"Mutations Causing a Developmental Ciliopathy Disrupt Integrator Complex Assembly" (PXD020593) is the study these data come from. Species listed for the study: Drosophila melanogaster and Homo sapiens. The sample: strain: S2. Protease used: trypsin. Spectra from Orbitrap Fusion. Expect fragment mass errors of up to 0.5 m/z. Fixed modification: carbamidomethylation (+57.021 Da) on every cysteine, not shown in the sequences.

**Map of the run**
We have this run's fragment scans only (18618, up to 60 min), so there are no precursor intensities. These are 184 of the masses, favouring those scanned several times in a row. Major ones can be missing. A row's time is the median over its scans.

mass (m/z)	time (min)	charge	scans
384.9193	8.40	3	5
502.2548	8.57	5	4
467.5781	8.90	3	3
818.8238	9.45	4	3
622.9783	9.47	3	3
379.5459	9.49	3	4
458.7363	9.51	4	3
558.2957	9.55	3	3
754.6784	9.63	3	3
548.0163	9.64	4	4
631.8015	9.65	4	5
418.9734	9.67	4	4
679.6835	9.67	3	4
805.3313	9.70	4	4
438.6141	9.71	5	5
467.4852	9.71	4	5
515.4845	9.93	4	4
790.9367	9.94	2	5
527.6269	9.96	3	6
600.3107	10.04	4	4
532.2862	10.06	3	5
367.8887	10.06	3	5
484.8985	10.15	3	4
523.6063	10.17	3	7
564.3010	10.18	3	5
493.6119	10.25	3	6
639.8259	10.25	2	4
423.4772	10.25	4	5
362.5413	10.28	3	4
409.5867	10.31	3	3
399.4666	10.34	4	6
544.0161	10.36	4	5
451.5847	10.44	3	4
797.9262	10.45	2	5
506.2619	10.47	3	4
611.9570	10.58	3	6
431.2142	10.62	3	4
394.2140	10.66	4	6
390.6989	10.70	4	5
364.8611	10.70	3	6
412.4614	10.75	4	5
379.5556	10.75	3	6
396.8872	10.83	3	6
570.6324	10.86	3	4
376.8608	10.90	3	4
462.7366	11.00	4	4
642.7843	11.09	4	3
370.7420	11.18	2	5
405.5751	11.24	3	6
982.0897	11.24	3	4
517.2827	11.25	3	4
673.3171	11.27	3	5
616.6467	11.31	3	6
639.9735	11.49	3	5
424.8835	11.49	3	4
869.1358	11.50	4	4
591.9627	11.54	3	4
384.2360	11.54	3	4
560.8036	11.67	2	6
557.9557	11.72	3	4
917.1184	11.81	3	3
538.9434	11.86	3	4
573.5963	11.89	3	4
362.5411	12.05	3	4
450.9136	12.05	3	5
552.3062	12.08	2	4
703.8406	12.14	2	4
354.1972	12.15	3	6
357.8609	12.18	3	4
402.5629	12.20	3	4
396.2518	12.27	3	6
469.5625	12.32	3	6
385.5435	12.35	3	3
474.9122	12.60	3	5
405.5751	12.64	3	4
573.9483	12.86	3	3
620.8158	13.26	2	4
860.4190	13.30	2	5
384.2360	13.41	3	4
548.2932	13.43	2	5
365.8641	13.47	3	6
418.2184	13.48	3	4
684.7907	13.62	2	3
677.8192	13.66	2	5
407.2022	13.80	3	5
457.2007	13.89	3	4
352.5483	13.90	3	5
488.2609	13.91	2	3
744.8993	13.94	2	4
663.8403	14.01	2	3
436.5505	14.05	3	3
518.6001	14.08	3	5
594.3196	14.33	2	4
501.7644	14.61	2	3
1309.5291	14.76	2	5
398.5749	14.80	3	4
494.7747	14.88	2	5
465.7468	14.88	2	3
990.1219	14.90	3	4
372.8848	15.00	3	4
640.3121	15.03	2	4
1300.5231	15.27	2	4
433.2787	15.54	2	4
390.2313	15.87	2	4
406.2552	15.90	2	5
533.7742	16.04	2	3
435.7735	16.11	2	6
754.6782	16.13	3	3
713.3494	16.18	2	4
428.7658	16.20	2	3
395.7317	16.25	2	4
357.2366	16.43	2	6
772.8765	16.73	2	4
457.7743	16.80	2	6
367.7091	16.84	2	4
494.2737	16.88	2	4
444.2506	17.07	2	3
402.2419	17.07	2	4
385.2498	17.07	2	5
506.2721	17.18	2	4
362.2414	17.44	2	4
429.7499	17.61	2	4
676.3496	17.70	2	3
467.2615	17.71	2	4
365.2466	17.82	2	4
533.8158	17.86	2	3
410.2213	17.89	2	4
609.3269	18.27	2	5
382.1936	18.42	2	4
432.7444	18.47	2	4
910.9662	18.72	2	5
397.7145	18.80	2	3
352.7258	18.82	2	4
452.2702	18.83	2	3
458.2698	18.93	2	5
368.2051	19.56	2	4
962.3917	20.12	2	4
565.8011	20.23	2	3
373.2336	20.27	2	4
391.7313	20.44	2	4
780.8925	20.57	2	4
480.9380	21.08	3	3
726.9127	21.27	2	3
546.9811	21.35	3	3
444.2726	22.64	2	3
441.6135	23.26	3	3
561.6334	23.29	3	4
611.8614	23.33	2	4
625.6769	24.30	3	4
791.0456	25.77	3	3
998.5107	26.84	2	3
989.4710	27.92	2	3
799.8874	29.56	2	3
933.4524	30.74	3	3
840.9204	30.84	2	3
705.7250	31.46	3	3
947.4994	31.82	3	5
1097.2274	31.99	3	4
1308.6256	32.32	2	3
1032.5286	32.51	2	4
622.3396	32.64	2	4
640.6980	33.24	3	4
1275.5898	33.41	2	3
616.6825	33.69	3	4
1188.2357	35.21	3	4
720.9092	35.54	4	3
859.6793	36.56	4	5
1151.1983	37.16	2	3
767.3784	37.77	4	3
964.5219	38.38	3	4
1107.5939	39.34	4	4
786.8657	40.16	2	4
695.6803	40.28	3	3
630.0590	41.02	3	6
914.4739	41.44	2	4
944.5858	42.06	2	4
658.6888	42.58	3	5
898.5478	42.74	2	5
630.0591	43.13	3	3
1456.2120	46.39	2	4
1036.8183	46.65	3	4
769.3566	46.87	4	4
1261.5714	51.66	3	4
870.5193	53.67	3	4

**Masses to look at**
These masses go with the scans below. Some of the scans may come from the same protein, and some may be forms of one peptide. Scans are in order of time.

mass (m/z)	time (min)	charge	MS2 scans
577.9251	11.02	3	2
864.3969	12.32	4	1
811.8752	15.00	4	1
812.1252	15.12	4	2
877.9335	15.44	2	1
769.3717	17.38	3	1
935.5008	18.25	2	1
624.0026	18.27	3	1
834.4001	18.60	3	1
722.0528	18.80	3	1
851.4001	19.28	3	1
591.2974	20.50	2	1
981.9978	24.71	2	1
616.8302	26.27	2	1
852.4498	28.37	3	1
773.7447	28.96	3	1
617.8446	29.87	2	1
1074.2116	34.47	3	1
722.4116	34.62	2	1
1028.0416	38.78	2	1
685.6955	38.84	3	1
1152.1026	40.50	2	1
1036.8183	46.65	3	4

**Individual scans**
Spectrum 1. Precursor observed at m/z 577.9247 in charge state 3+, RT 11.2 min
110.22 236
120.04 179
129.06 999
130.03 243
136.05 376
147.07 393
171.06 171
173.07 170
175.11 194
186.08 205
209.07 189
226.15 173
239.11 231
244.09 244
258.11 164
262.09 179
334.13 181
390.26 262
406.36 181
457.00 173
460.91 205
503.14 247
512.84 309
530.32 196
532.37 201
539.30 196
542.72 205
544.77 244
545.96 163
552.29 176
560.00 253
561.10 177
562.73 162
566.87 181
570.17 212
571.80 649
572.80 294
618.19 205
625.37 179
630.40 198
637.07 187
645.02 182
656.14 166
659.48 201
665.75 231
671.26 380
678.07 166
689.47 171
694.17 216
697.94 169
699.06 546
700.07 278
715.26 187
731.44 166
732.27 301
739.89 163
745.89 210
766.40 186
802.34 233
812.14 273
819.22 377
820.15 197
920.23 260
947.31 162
Match: THNCGELTSNDINEK
Probability correct: 0.99
Protein: Aspartyl-tRNA synthetase, mitochondrial, isoform D (AspRS-m, M9PDL2)
Peaks accounted for: b2++ at 120.04 | y1-H2O at 129.06 | y1 at 147.07 | b2 at 239.11 | y3 at 390.26 | b8++ at 457.00 | y8++ at 460.91 | y4 at 503.14 | b4 at 512.84 | b5 at 570.17 | precursor-H2O+++ at 571.80 | y5 at 618.19 | b6 at 699.06 | b6 M+1 at 700.07 | y6 at 732.27 | b7 at 812.14 | y7 at 819.22 | y7 M+1 at 820.15 | y8 at 920.23

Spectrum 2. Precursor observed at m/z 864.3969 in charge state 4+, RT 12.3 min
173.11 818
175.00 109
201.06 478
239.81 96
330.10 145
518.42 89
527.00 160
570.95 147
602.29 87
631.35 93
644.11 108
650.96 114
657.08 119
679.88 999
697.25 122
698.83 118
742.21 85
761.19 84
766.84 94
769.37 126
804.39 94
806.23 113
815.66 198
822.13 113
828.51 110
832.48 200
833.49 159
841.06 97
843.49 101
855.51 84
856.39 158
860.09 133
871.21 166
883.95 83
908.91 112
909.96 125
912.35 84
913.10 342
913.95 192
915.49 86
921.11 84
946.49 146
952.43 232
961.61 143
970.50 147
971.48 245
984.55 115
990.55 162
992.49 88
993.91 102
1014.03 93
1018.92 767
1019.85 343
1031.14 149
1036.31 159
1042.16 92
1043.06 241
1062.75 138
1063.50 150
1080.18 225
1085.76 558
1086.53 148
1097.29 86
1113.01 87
Match: TVEASIENEKETSPN[Deamidated]GSGSTSSLNQHNQSQHR
Probability correct: 0.95
Protein: Eukaryotic translation initiation factor 4E transporter (4E-T, Q8IH18)
Peaks accounted for: a2 at 173.11 | y1 at 175.00 | b2 at 201.06 | b3 at 330.10 | y10++ at 631.35 | y19+++ at 679.88 | y6 at 769.37 | y15++ at 841.06 | precursor-H2O++++ at 860.09 | y17++ at 913.10 | y18++ at 970.50 | y19++ or y28+++ at 1018.92 | y20++ at 1062.75 | y30+++ at 1085.76 | y21++ at 1113.01

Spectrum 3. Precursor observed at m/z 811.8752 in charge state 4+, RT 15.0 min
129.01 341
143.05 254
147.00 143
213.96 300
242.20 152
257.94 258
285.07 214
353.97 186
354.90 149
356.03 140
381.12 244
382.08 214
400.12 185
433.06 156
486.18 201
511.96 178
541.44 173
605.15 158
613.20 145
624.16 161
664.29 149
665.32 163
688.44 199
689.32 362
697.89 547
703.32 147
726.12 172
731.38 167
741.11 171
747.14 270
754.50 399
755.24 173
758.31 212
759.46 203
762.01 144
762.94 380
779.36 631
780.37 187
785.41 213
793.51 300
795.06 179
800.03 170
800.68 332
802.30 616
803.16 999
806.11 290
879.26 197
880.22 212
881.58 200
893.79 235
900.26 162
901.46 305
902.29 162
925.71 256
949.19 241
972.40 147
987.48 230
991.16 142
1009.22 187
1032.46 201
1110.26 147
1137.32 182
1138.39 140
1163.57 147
Match: AAAADAAGDAADNGTSKDGEDAADAAAAAPAKESVK
Probability correct: 0.90
Protein: Bacchus (Bacc, Q9VQF7)
Peaks accounted for: y1-H2O at 129.01 | b2 at 143.05 | y1 at 147.00 | b3 at 213.96 | b4 at 285.07 | b5 at 400.12 | y7 at 758.31 | b10 at 785.41 | b20++ at 880.22 | y19++ at 893.79 | y30+++ at 925.71 | b23++ at 1009.22 | b26++ or y24++ at 1137.32

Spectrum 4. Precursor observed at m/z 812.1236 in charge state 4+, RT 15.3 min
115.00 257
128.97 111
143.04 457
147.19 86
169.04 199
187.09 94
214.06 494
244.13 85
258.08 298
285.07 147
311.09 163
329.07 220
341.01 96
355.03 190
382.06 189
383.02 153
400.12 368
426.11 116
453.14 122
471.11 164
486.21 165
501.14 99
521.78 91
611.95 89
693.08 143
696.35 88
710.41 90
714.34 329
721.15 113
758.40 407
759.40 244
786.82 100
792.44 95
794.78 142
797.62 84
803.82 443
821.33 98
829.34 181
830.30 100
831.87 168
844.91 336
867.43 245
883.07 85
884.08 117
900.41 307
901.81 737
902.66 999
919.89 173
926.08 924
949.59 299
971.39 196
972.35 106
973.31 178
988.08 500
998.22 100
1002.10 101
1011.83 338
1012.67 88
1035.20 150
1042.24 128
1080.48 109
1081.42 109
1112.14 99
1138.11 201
Relative to scan 3, the neutral mass is about 0.99 Da heavier. Recurring here: that scan's b2, b3, b4, b5, y1, y7 and y30+++.
Match: AAAADAAGDAADN[Deamidated]GTSKDGEDAADAAAAAPAKESVK
Probability correct: 0.70
Protein: Bacchus (Bacc, Q9VQF7), if the peptide is right
Peaks accounted for: a2 at 115.00 | b2 at 143.04 | y1 at 147.19 | b3 at 214.06 | b4 at 285.07 | b5 at 400.12 | b6-H2O at 453.14 | b6 at 471.11 | y10++ or b12++ at 486.21 | y11++ at 521.78 | b9 at 714.34 | y7 at 758.40 | y7 M+1 at 759.40 | y25+++ at 797.62 | y26+++ at 821.33 | y8 at 829.34 | y8 M+1 at 830.30 | y27+++ at 844.91 | y9 at 900.41 | y30+++ at 926.08 | b12 at 971.39 | b12 M+1 at 972.35 | y32+++ at 988.08 | y33+++ at 1011.83 | y23++ at 1080.48 | y24++ or b26++ at 1138.11

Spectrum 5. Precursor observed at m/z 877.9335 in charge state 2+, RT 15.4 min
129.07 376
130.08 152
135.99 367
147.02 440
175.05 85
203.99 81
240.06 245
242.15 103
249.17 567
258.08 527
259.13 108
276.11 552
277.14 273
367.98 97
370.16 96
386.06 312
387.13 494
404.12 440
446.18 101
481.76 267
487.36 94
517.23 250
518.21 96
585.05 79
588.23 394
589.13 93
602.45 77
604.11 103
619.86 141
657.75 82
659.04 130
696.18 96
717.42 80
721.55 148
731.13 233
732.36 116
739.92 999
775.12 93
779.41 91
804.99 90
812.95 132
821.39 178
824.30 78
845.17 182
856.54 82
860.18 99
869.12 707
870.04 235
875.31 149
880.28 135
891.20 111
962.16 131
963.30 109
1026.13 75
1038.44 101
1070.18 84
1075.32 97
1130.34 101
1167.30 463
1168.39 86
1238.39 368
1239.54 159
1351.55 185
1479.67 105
Match: IYPSREEYEAIQEK
Probability correct: 0.99
Protein: E3 ubiquitin-protein ligase RING1 (Sce, Q9VB08)
Peaks accounted for: y1-H2O at 129.07 | imm(Y) at 135.99 | y1 at 147.02 | a2 at 249.17 | y2-H2O at 258.08 | y2 at 276.11 | y3-NH3 at 387.13 | y3 at 404.12 | y4 at 517.23 | y4 M+1 at 518.21 | y5 at 588.23 | y5 M+1 at 589.13 | b10++ at 619.86 | y6 at 717.42 | y12++ at 739.92 | b13++ at 804.99 | y13++ at 821.39 | precursor-H2O++ at 869.12 | b7 at 875.31 | y7 at 880.28 | b8 at 1038.44 | b9 at 1167.30 | b9 M+1 at 1168.39 | b10 at 1238.39 | b10 M+1 at 1239.54 | b11 at 1351.55 | b12 at 1479.67

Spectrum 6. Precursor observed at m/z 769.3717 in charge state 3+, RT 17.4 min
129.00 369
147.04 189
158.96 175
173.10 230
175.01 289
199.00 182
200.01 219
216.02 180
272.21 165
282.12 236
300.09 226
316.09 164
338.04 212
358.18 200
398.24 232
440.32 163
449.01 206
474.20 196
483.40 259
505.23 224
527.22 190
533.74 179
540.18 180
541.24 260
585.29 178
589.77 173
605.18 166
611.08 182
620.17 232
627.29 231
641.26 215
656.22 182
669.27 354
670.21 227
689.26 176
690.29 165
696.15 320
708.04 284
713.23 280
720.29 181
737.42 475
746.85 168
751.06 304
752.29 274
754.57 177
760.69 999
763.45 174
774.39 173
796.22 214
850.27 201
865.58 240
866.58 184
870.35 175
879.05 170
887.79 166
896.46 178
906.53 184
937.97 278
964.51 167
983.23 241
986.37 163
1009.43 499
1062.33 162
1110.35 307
Match: HTDENVVTSIQNSTDLGHPNK
Probability correct: 0.99
Protein: Eukaryotic translation initiation factor 4E transporter (4E-T, Q8IH18)
Peaks accounted for: y1-H2O at 129.00 | y1 at 147.04 | y3 at 358.18 | b7++ or y11-H2O+++ at 398.24 | b6 at 696.15 | b13++ at 713.23 | b8 at 896.46 | b17++ at 906.53 | b9 at 983.23

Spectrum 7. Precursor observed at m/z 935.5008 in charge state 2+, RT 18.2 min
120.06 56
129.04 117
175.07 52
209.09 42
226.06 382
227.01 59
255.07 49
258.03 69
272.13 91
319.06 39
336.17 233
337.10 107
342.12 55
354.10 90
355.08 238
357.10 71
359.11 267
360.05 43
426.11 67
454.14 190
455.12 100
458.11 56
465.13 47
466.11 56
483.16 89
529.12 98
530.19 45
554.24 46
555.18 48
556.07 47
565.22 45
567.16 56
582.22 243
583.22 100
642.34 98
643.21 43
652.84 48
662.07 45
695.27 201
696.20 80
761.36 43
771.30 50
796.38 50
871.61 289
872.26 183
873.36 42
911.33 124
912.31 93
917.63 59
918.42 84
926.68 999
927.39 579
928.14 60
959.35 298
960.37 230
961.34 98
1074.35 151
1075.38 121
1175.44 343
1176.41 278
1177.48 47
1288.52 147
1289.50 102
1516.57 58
Match: KPQEVITDSTEIAVSPR
Probability correct: 0.99
Protein: E3 ubiquitin-protein ligase RING1 (Sce, Q9VB08)
Peaks accounted for: y1 at 175.07 | b2-NH3 at 209.09 | b2 at 226.06 | y2-NH3 at 255.07 | y2 at 272.13 | b3-H2O at 336.17 | y3-NH3 at 342.12 | b3 at 354.10 | y3 at 359.11 | y3 M+1 at 360.05 | y4 at 458.11 | b4-H2O at 465.13 | b4-NH3 at 466.11 | b4 at 483.16 | y5 at 529.12 | y5 M+1 at 530.19 | a5 at 554.24 | b5-NH3 at 565.22 | b5 at 582.22 | b5 M+1 at 583.22 | y6 at 642.34 | y6 M+1 at 643.21 | b6 at 695.27 | b6 M+1 at 696.20 | y7 at 771.30 | b7 at 796.38 | y16++ at 871.61 | y8 at 872.26 | y8 M+1 at 873.36 | b8 at 911.33 | b8 M+1 at 912.31 | precursor-H2O++ at 926.68 | precursor-NH3++ at 927.39 | y9 at 959.35 | y9 M+1 at 960.37 | y10 at 1074.35 | y10 M+1 at 1075.38 | y11 at 1175.44 | y11 M+1 at 1176.41 | y12 at 1288.52 | y12 M+1 at 1289.50 | y14 at 1516.57

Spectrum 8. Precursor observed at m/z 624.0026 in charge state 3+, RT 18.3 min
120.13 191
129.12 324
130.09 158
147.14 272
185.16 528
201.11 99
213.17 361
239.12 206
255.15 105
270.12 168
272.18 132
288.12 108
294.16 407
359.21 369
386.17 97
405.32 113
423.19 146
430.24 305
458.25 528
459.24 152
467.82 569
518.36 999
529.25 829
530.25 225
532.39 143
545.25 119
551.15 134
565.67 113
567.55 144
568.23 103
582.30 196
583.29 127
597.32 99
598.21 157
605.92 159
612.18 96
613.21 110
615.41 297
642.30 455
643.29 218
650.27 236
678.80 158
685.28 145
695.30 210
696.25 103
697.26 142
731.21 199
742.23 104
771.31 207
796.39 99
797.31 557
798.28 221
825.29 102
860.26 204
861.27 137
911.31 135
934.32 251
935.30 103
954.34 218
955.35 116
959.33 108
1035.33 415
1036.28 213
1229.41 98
Same neutral mass as scan 7, in a different charge state and at about the same time. Recurring here: that scan's b8, y2, y3, y4, y5, y6, y7 and y9.
Match: KPQEVITDSTEIAVSPR
Probability correct: 0.99
Protein: E3 ubiquitin-protein ligase RING1 (Sce, Q9VB08)
Peaks accounted for: y2 at 272.18 | y3 at 359.21 | y7++ at 386.17 | y4 at 458.25 | y4 M+1 at 459.24 | y5 at 529.25 | y5 M+1 at 530.25 | b5 at 582.30 | b11-H2O++ at 605.92 | y6 at 642.30 | y6 M+1 at 643.29 | b6 at 695.30 | b6 M+1 at 696.25 | y7 at 771.31 | b7 at 796.39 | b8 at 911.31 | y9 at 959.33

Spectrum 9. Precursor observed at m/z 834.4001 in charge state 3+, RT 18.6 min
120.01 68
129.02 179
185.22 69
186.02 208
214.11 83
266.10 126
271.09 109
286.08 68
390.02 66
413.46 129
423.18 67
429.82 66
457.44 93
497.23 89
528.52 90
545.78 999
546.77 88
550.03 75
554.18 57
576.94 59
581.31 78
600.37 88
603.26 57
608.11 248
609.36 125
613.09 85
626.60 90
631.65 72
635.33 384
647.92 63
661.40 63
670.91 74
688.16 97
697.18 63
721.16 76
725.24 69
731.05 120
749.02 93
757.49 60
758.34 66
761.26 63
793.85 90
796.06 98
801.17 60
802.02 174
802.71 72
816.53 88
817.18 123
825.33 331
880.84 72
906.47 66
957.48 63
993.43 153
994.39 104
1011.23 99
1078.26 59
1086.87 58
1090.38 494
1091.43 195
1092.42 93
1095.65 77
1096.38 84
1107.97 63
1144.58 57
Match: GGGGGGGGGGNGN[Deamidated]GAANVAAPPAPGAPTAVGR
Probability correct: 0.50
Other contenders: GGGGGGGGGGN[Deamidated]GNGAANVAAPPAPGAPTAVGR (0.35); GGGGGGGGGGNGNGAAN[Deamidated]VAAPPAPGAPTAVGR (0.05)
Protein: E3 ubiquitin-protein ligase RING1 (Sce, Q9VB08)
Peaks accounted for, taking the likeliest candidate: y2-H2O at 214.11 | b5 at 286.08 | y9++ at 413.46 | y11++ at 497.23 | b16++ at 528.52 | y12++ at 545.78 | y13++ at 581.31 | y6 at 600.37 | b18++ at 635.33 | b19++ at 670.91 | b20-H2O++ at 697.18 | b12-NH3 at 725.24 | y9 at 825.33 | y11 at 993.43 | y12 at 1090.38 | y12 M+1 at 1091.43 | y13-NH3 at 1144.58

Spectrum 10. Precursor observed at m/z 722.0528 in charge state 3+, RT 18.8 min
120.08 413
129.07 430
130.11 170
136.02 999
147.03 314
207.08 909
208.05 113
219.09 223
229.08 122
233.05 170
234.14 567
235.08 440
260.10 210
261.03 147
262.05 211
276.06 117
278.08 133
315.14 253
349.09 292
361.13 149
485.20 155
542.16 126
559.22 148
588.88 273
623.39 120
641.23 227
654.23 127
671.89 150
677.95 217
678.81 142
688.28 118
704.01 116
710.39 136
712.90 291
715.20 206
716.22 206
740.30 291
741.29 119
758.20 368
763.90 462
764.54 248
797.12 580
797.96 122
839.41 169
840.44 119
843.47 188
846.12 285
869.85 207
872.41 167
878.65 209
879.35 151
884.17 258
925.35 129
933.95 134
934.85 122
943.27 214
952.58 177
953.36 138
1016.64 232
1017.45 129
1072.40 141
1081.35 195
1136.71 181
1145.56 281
Match: MQTGHVEVEADKVVVLNPAK
Probability correct: 0.99
Protein: Aspartyl-tRNA synthetase, mitochondrial, isoform D (AspRS-m, M9PDL2)
Peaks accounted for: y1-H2O at 129.07 | y1 at 147.03 | b2 at 260.10 | b5++ at 278.08 | y3 at 315.14 | b3 at 361.13 | y6 at 641.23 | b6 at 654.23 | b13++ at 712.90 | precursor-H2O+++ at 716.22 | y7 at 740.30 | y7 M+1 at 741.29 | y8 at 839.41 | b17++ at 925.35

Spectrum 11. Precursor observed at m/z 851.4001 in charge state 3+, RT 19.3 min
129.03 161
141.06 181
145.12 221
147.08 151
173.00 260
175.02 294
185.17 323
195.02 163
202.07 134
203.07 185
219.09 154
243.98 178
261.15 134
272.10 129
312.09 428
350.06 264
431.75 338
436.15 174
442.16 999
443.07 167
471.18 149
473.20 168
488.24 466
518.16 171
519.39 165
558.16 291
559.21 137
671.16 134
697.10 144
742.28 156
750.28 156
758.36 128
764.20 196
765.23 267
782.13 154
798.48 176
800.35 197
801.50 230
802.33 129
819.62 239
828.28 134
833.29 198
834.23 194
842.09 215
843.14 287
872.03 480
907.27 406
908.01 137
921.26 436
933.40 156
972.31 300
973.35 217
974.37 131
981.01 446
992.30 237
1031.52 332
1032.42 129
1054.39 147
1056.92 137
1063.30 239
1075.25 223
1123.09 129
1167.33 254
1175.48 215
Match: TTSNSTFASQATDSDERPVDPLGR
Probability correct: 0.99
Protein: FI05912p (Dmel\CG4853, A1ZAU6)
Peaks accounted for: y1 or a2 at 175.02 | b2-H2O at 185.17 | b2 at 203.07 | b3-H2O at 272.10 | y4 at 442.16 | y4 M+1 at 443.07 | b5-H2O at 473.20 | y15++ at 828.28 | y16++ at 872.03 | y17++ at 907.27 | y18++ at 981.01 | y19++ at 1031.52 | y20++ at 1075.25 | y22++ at 1175.48

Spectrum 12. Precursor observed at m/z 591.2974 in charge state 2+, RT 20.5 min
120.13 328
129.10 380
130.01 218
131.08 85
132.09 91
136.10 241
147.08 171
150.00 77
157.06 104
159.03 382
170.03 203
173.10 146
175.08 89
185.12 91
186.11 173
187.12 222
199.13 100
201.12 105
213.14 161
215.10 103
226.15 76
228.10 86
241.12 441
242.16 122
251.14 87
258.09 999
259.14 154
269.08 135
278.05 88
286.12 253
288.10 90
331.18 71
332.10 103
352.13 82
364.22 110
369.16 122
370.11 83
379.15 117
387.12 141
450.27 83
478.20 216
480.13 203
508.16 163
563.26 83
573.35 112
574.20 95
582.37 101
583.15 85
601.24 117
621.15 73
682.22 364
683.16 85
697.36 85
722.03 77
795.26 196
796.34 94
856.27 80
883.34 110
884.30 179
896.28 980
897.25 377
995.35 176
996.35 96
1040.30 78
Match: WVTISDTTMK
Probability correct: 0.99
Protein: BCL7-like (BCL7-like, O76857)
Peaks accounted for: y1-H2O at 129.10 | y1 at 147.08 | a2 at 258.09 | y2 at 278.05 | b2 at 286.12 | b3-H2O at 369.16 | y3 at 379.15 | b3 at 387.12 | y4 at 480.13 | precursor-H2O++ at 582.37 | y6 at 682.22 | y6 M+1 at 683.16 | y7 at 795.26 | y7 M+1 at 796.34 | y8 at 896.28 | y8 M+1 at 897.25 | y9 at 995.35 | y9 M+1 at 996.35

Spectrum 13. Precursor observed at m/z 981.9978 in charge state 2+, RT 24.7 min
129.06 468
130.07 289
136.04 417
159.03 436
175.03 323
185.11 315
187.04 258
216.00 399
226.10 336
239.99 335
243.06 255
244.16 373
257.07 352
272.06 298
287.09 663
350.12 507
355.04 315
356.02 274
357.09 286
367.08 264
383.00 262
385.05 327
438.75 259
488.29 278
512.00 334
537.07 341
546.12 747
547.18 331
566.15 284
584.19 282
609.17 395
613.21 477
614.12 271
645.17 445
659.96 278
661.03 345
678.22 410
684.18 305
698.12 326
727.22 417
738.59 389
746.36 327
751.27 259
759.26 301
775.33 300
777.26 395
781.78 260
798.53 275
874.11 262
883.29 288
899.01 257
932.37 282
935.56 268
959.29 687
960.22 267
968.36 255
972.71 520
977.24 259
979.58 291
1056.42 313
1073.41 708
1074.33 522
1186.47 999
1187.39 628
Match: SQAYDLVLNGQEVGGGSIR
Probability correct: 0.99
Protein: Aspartyl-tRNA synthetase, mitochondrial, isoform D (AspRS-m, M9PDL2)
Peaks accounted for: imm(Y) at 136.04 | y1 at 175.03 | b2 at 216.00 | b3 at 287.09 | y3-H2O at 357.09 | y11++ or a5 at 537.07 | y6 at 546.12 | y6 M+1 at 547.18 | y7 at 645.17 | b6 at 678.22 | b7-H2O at 759.26 | b7 at 777.26 | y10 at 959.29 | y10 M+1 at 960.22 | precursor-H2O++ at 972.71 | y11 at 1073.41 | y11 M+1 at 1074.33 | y12 at 1186.47 | y12 M+1 at 1187.39

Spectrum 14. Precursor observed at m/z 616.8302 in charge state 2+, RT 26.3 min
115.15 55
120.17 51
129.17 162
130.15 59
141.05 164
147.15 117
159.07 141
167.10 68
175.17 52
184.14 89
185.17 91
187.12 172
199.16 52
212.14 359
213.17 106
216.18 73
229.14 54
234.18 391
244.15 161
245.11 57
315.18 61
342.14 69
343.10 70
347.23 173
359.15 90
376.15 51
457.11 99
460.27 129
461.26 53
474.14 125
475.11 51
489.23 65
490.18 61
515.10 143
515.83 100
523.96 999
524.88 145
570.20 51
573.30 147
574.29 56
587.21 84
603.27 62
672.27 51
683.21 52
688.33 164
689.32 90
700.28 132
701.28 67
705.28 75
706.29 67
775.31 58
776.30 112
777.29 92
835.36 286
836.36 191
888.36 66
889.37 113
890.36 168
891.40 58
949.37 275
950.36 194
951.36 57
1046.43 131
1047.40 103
Match: ADPNFDLLISK
Probability correct: 0.99
Protein: E3 ubiquitin-protein ligase RING1 (Sce, Q9VB08)
Peaks accounted for: imm(F) at 120.17 | y1-H2O at 129.17 | y1 at 147.15 | a2 at 159.07 | b2 at 187.12 | y2-H2O at 216.18 | y2 at 234.18 | y3 at 347.23 | y4 at 460.27 | y4 M+1 at 461.26 | y9++ at 523.96 | y5 at 573.30 | y5 M+1 at 574.29 | y6 at 688.33 | y6 M+1 at 689.32 | y7 at 835.36 | y7 M+1 at 836.36 | y8 at 949.37 | y8 M+1 at 950.36 | y9 at 1046.43 | y9 M+1 at 1047.40

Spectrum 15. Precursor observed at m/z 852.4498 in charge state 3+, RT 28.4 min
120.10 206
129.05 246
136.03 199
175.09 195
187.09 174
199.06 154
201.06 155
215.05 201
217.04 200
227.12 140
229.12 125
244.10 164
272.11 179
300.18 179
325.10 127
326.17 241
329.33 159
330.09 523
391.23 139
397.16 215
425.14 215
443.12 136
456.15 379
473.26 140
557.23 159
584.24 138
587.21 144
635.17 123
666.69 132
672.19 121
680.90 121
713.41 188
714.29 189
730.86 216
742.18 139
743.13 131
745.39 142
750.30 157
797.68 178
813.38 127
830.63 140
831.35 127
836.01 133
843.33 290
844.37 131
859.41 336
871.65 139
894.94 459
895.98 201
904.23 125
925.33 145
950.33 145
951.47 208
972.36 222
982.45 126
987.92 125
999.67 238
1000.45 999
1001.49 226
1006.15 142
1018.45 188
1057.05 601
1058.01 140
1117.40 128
Match: TDLINPIAGSLCQTVQMEKPIAR
Probability correct: 0.99
Protein: Eukaryotic translation initiation factor 4E transporter (4E-T, Q8IH18)
Peaks accounted for: y1 at 175.09 | b2-H2O at 199.06 | b2 at 217.04 | y2-NH3 or y4++ at 229.12 | b3 at 330.09 | b4 at 443.12 | y4 at 456.15 | b5 at 557.23 | y5 at 584.24 | y6 at 713.41 | y12++ at 730.86 | y14++ at 831.35 | y15++ at 859.41 | y16++ at 894.94 | y17++ at 951.47 | y8 at 972.36 | b10 at 982.45 | y18++ at 1000.45 | y19++ at 1057.05

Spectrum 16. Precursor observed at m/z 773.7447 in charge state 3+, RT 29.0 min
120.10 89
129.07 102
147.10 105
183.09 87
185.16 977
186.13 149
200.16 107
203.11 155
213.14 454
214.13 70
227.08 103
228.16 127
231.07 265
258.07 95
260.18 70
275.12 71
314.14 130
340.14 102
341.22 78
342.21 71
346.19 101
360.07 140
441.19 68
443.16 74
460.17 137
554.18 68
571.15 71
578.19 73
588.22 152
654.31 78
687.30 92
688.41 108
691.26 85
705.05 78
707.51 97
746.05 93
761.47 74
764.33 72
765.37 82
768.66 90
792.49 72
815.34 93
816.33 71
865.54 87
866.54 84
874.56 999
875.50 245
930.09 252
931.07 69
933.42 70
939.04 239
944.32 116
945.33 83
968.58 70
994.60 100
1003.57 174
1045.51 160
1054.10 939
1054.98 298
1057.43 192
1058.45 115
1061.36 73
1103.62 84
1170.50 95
Match: LVTEEPELTHLLEQVQNAQK
Probability correct: 0.99
Protein: Signal transducer and transcription activator (Stat92E, Q24151)
Peaks accounted for: y1-H2O at 129.07 | y1 at 147.10 | a2 at 185.16 | b2 at 213.14 | y2-NH3 at 258.07 | y2 at 275.12 | b3 at 314.14 | y3 at 346.19 | y4 at 460.17 | b5-H2O at 554.18 | y5-NH3 at 571.15 | y5 at 588.22 | y11++ at 654.31 | y6 at 687.30 | b12++ at 688.41 | y12++ at 705.05 | y13++ at 761.47 | y7 at 815.34 | y15-H2O++ at 865.54 | y15++ at 874.56 | y16++ at 939.04 | y8 at 944.32 | y8 M+1 at 945.33 | y17-H2O++ or b9-H2O at 994.60 | y17++ at 1003.57 | y18++ at 1054.10 | y9 at 1057.43 | y9 M+1 at 1058.45 | y19++ at 1103.62 | y10 at 1170.50

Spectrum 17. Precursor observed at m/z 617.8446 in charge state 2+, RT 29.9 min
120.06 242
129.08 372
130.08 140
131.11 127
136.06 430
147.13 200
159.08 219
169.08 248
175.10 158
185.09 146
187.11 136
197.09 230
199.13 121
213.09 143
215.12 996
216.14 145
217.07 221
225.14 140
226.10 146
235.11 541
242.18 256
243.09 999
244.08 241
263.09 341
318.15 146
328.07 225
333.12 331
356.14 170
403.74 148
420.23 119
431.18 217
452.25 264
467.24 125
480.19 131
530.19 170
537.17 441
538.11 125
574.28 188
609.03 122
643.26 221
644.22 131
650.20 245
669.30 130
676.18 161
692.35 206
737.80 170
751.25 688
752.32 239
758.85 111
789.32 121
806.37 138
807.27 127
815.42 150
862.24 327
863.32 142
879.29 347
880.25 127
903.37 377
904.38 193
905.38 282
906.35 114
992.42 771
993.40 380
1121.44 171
Match: LELQTLGFWK
Probability correct: 0.99
Protein: Eukaryotic translation initiation factor 4E transporter (4E-T, Q8IH18)
Peaks accounted for: imm(F) at 120.06 | y1 at 147.13 | imm(W) at 159.08 | a2 at 215.12 | b2 at 243.09 | a3 at 328.07 | y2 at 333.12 | b3 at 356.14 | y3 at 480.19 | y4 at 537.17 | y4 M+1 at 538.11 | y5 at 650.20 | y6 at 751.25 | y6 M+1 at 752.32 | y7 at 879.29 | y7 M+1 at 880.25 | y8 at 992.42 | y8 M+1 at 993.40 | y9 at 1121.44

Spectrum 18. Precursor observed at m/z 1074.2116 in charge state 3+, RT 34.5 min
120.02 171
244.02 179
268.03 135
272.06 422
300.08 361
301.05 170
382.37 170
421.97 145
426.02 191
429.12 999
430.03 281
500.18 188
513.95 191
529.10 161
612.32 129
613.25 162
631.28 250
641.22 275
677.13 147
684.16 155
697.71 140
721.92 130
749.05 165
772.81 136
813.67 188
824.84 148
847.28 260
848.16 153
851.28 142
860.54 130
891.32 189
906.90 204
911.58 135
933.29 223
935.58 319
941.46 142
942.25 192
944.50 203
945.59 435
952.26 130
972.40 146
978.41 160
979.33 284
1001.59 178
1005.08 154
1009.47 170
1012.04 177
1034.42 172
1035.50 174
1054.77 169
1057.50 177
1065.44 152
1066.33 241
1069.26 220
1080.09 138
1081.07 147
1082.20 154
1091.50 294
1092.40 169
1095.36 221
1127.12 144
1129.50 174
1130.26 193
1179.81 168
Match: WLIGSQLGIHNNPPTVECIIMSEIQSQR
Probability correct: 0.90
Protein: Signal transducer and transcription activator (Stat92E, Q24151)
Peaks accounted for: a2 at 272.06 | b2 at 300.08 | y4-H2O at 500.18 | y5-H2O at 613.25 | y5 at 631.28 | y7 at 847.28 | y7 M+1 at 848.16 | y16-H2O++ at 935.58 | y16++ at 944.50 | y8 at 978.41 | y17++ at 1001.59 | b19++ at 1065.44 | y9 at 1091.50 | y9 M+1 at 1092.40 | y19++ at 1127.12

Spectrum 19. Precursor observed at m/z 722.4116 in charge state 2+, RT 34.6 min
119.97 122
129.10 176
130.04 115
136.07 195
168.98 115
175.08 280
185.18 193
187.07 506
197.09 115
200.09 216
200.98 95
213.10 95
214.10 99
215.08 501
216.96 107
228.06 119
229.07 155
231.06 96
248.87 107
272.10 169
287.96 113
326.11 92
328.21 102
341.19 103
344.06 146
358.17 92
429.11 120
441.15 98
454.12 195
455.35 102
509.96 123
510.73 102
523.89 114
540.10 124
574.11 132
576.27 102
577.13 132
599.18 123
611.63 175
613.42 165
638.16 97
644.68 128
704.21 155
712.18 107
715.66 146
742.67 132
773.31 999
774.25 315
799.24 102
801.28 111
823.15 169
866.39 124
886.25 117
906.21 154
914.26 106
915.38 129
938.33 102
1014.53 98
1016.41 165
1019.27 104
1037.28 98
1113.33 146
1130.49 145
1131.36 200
Match: TLVDEIPFLAVAR
Probability correct: 0.99
Protein: DPP2C1 (Pp2C1, O77023)
Peaks accounted for: imm(F) at 119.97 | y1 at 175.08 | a2 at 187.07 | b2-H2O at 197.09 | b2 at 215.08 | y2-H2O at 228.06 | y2-NH3 at 229.07 | y3-NH3 at 328.21 | b4 at 429.11 | b5-H2O at 540.10 | y7 at 773.31 | y7 M+1 at 774.25 | b8 at 915.38 | y10 at 1130.49

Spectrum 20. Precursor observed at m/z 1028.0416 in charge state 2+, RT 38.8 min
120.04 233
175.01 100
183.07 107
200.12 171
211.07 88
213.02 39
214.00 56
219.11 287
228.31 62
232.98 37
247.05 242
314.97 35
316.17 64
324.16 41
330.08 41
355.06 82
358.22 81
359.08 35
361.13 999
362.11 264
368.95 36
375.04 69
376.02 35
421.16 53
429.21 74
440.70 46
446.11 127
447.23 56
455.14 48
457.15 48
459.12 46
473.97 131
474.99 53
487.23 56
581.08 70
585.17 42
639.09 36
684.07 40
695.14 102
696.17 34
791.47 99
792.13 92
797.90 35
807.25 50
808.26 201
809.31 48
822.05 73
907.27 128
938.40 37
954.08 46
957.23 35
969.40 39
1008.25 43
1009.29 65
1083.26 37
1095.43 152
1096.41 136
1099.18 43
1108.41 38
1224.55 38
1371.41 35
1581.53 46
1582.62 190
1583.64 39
Match: FVNLPIFESTVLNCFVR
Probability correct: 0.99
Protein: RNA polymerase-associated protein Rtf1 (Rtf1, Q9W261)
Peaks accounted for: y1 at 175.01 | a2 at 219.11 | b2 at 247.05 | b3 at 361.13 | b3 M+1 at 362.11 | y3 at 421.16 | a4 at 446.11 | b4-NH3 at 457.15 | b4 at 473.97 | b4 M+1 at 474.99 | y4 at 581.08 | y5 at 695.14 | y5 M+1 at 696.17 | y13++ at 791.47 | y6 at 808.26 | y6 M+1 at 809.31 | y7 at 907.27 | y8 at 1008.25 | y9 at 1095.43 | y10 at 1224.55 | y11 at 1371.41 | y13 at 1581.53

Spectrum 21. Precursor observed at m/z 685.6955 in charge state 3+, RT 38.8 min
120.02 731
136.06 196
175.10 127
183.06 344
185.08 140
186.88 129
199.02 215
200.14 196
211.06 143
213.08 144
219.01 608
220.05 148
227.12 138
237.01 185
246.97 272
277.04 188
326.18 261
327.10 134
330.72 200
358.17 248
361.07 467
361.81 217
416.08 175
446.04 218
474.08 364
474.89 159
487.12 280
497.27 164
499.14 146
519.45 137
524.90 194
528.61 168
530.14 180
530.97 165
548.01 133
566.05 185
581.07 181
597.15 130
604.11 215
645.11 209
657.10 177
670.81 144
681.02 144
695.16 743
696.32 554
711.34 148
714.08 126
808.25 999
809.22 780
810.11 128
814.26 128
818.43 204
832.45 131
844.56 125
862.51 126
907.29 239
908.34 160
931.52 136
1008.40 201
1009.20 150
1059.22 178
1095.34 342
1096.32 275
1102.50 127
The same neutral mass as scan 20, in a different charge state and at about the same time. The peaks in common include scan 20's b4, y1, y4, y5, y6, y7, y8 and y9.
Match: FVNLPIFESTVLNCFVR
Probability correct: 0.99
Protein: RNA polymerase-associated protein Rtf1 (Rtf1, Q9W261)
Peaks accounted for: imm(F) at 120.02 | y1 at 175.10 | y3++ at 211.06 | a2 at 219.01 | b2 at 246.97 | b3 at 361.07 | b4 at 474.08 | b4 M+1 at 474.89 | y4 at 581.07 | b12++ at 681.02 | y5 at 695.16 | y6 at 808.25 | b7-NH3 at 814.26 | y7 at 907.29 | y7 M+1 at 908.34 | y8 at 1008.40 | y8 M+1 at 1009.20 | y9 at 1095.34 | y9 M+1 at 1096.32

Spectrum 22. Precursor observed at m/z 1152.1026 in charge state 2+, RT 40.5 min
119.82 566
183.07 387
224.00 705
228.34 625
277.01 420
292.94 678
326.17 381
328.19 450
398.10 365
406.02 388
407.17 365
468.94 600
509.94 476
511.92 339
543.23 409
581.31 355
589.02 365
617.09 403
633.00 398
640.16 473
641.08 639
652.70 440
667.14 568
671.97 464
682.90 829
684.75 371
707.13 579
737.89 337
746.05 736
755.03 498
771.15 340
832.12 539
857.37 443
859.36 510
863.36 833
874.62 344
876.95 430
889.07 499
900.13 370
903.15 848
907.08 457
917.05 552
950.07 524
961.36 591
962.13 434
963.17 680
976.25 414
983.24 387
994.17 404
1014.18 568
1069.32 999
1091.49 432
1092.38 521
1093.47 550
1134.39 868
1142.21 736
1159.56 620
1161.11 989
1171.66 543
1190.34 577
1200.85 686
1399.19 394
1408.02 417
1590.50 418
Match: EYLINYLGFVEVETPTLFR
Probability correct: 0.90
Protein: Aspartyl-tRNA synthetase, mitochondrial, isoform D (AspRS-m, M9PDL2)
Peaks accounted for: imm(F) at 119.82 | b2 at 292.94 | b3 at 406.02 | b5 or y5 at 633.00 | y7 at 863.36 | y9 at 1091.49 | y10 at 1190.34

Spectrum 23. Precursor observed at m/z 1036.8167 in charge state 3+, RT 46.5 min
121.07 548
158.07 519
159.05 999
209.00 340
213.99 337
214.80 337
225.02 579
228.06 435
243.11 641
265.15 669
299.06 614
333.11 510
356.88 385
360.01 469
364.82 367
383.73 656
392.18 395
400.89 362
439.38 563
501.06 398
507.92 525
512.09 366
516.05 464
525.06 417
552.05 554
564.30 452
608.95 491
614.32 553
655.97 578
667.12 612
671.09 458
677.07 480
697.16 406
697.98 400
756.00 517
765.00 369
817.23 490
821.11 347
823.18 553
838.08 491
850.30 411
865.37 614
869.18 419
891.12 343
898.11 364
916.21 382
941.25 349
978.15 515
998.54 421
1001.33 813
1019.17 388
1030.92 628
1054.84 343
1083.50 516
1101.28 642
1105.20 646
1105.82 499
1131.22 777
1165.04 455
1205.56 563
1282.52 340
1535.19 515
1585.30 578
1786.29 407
Match: not identified

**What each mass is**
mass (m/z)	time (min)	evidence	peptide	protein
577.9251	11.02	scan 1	THNCGELTSNDINEK	AspRS-m
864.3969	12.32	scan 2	TVEASIENEKETSPN[Deamidated]GSGSTSSLNQHNQSQHR	4E-T
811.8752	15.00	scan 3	AAAADAAGDAADNGTSKDGEDAADAAAAAPAKESVK	Bacc
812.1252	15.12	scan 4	AAAADAAGDAADN[Deamidated]GTSKDGEDAADAAAAAPAKESVK (uncertain)	Bacc, if the peptide is right
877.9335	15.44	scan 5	IYPSREEYEAIQEK	Sce
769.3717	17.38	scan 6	HTDENVVTSIQNSTDLGHPNK	4E-T
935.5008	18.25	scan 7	KPQEVITDSTEIAVSPR	Sce
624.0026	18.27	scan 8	KPQEVITDSTEIAVSPR	Sce
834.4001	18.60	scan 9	GGGGGGGGGGNGN[Deamidated]GAANVAAPPAPGAPTAVGR (uncertain)	Sce
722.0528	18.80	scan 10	MQTGHVEVEADKVVVLNPAK	AspRS-m
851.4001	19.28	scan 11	TTSNSTFASQATDSDERPVDPLGR	FI05912p (A1ZAU6)
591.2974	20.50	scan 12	WVTISDTTMK	BCL7-like
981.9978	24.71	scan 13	SQAYDLVLNGQEVGGGSIR	AspRS-m
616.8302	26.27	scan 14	ADPNFDLLISK	Sce
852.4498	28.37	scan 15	TDLINPIAGSLCQTVQMEKPIAR	4E-T
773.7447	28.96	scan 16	LVTEEPELTHLLEQVQNAQK	Stat92E
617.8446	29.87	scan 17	LELQTLGFWK	4E-T
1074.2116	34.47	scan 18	WLIGSQLGIHNNPPTVECIIMSEIQSQR	Stat92E
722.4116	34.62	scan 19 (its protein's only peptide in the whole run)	TLVDEIPFLAVAR	Pp2C1 (rests on one peptide)
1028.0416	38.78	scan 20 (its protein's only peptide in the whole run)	FVNLPIFESTVLNCFVR	Rtf1 (rests on one peptide)
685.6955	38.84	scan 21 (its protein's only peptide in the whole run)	FVNLPIFESTVLNCFVR	Rtf1 (rests on one peptide)
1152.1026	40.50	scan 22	EYLINYLGFVEVETPTLFR	AspRS-m
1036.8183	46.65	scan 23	unknown	-

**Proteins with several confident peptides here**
- Scans 1, 10, 13 and 22: 4 peptides of Aspartyl-tRNA synthetase, mitochondrial, isoform D (AspRS-m, M9PDL2). These scans cover residues 463-477, 545-564, 611-629 and 932-950 of its 1139 residues.
- Scans 2, 6, 15 and 17: 4 peptides of Eukaryotic translation initiation factor 4E transporter (4E-T, Q8IH18). These scans cover residues 34-43, 236-267, 405-425 and 519-541 of its 1010 residues.
- Scans 5, 7, 8, 9 and 14: 4 peptides of E3 ubiquitin-protein ligase RING1 (Sce, Q9VB08). These scans cover residues 22-38, 97-121 and 158-189 of its 435 residues.
- Scans 16 and 18: 2 peptides of Signal transducer and transcription activator (Stat92E, Q24151). These scans cover residues 316-335 and 364-391 of its 761 residues.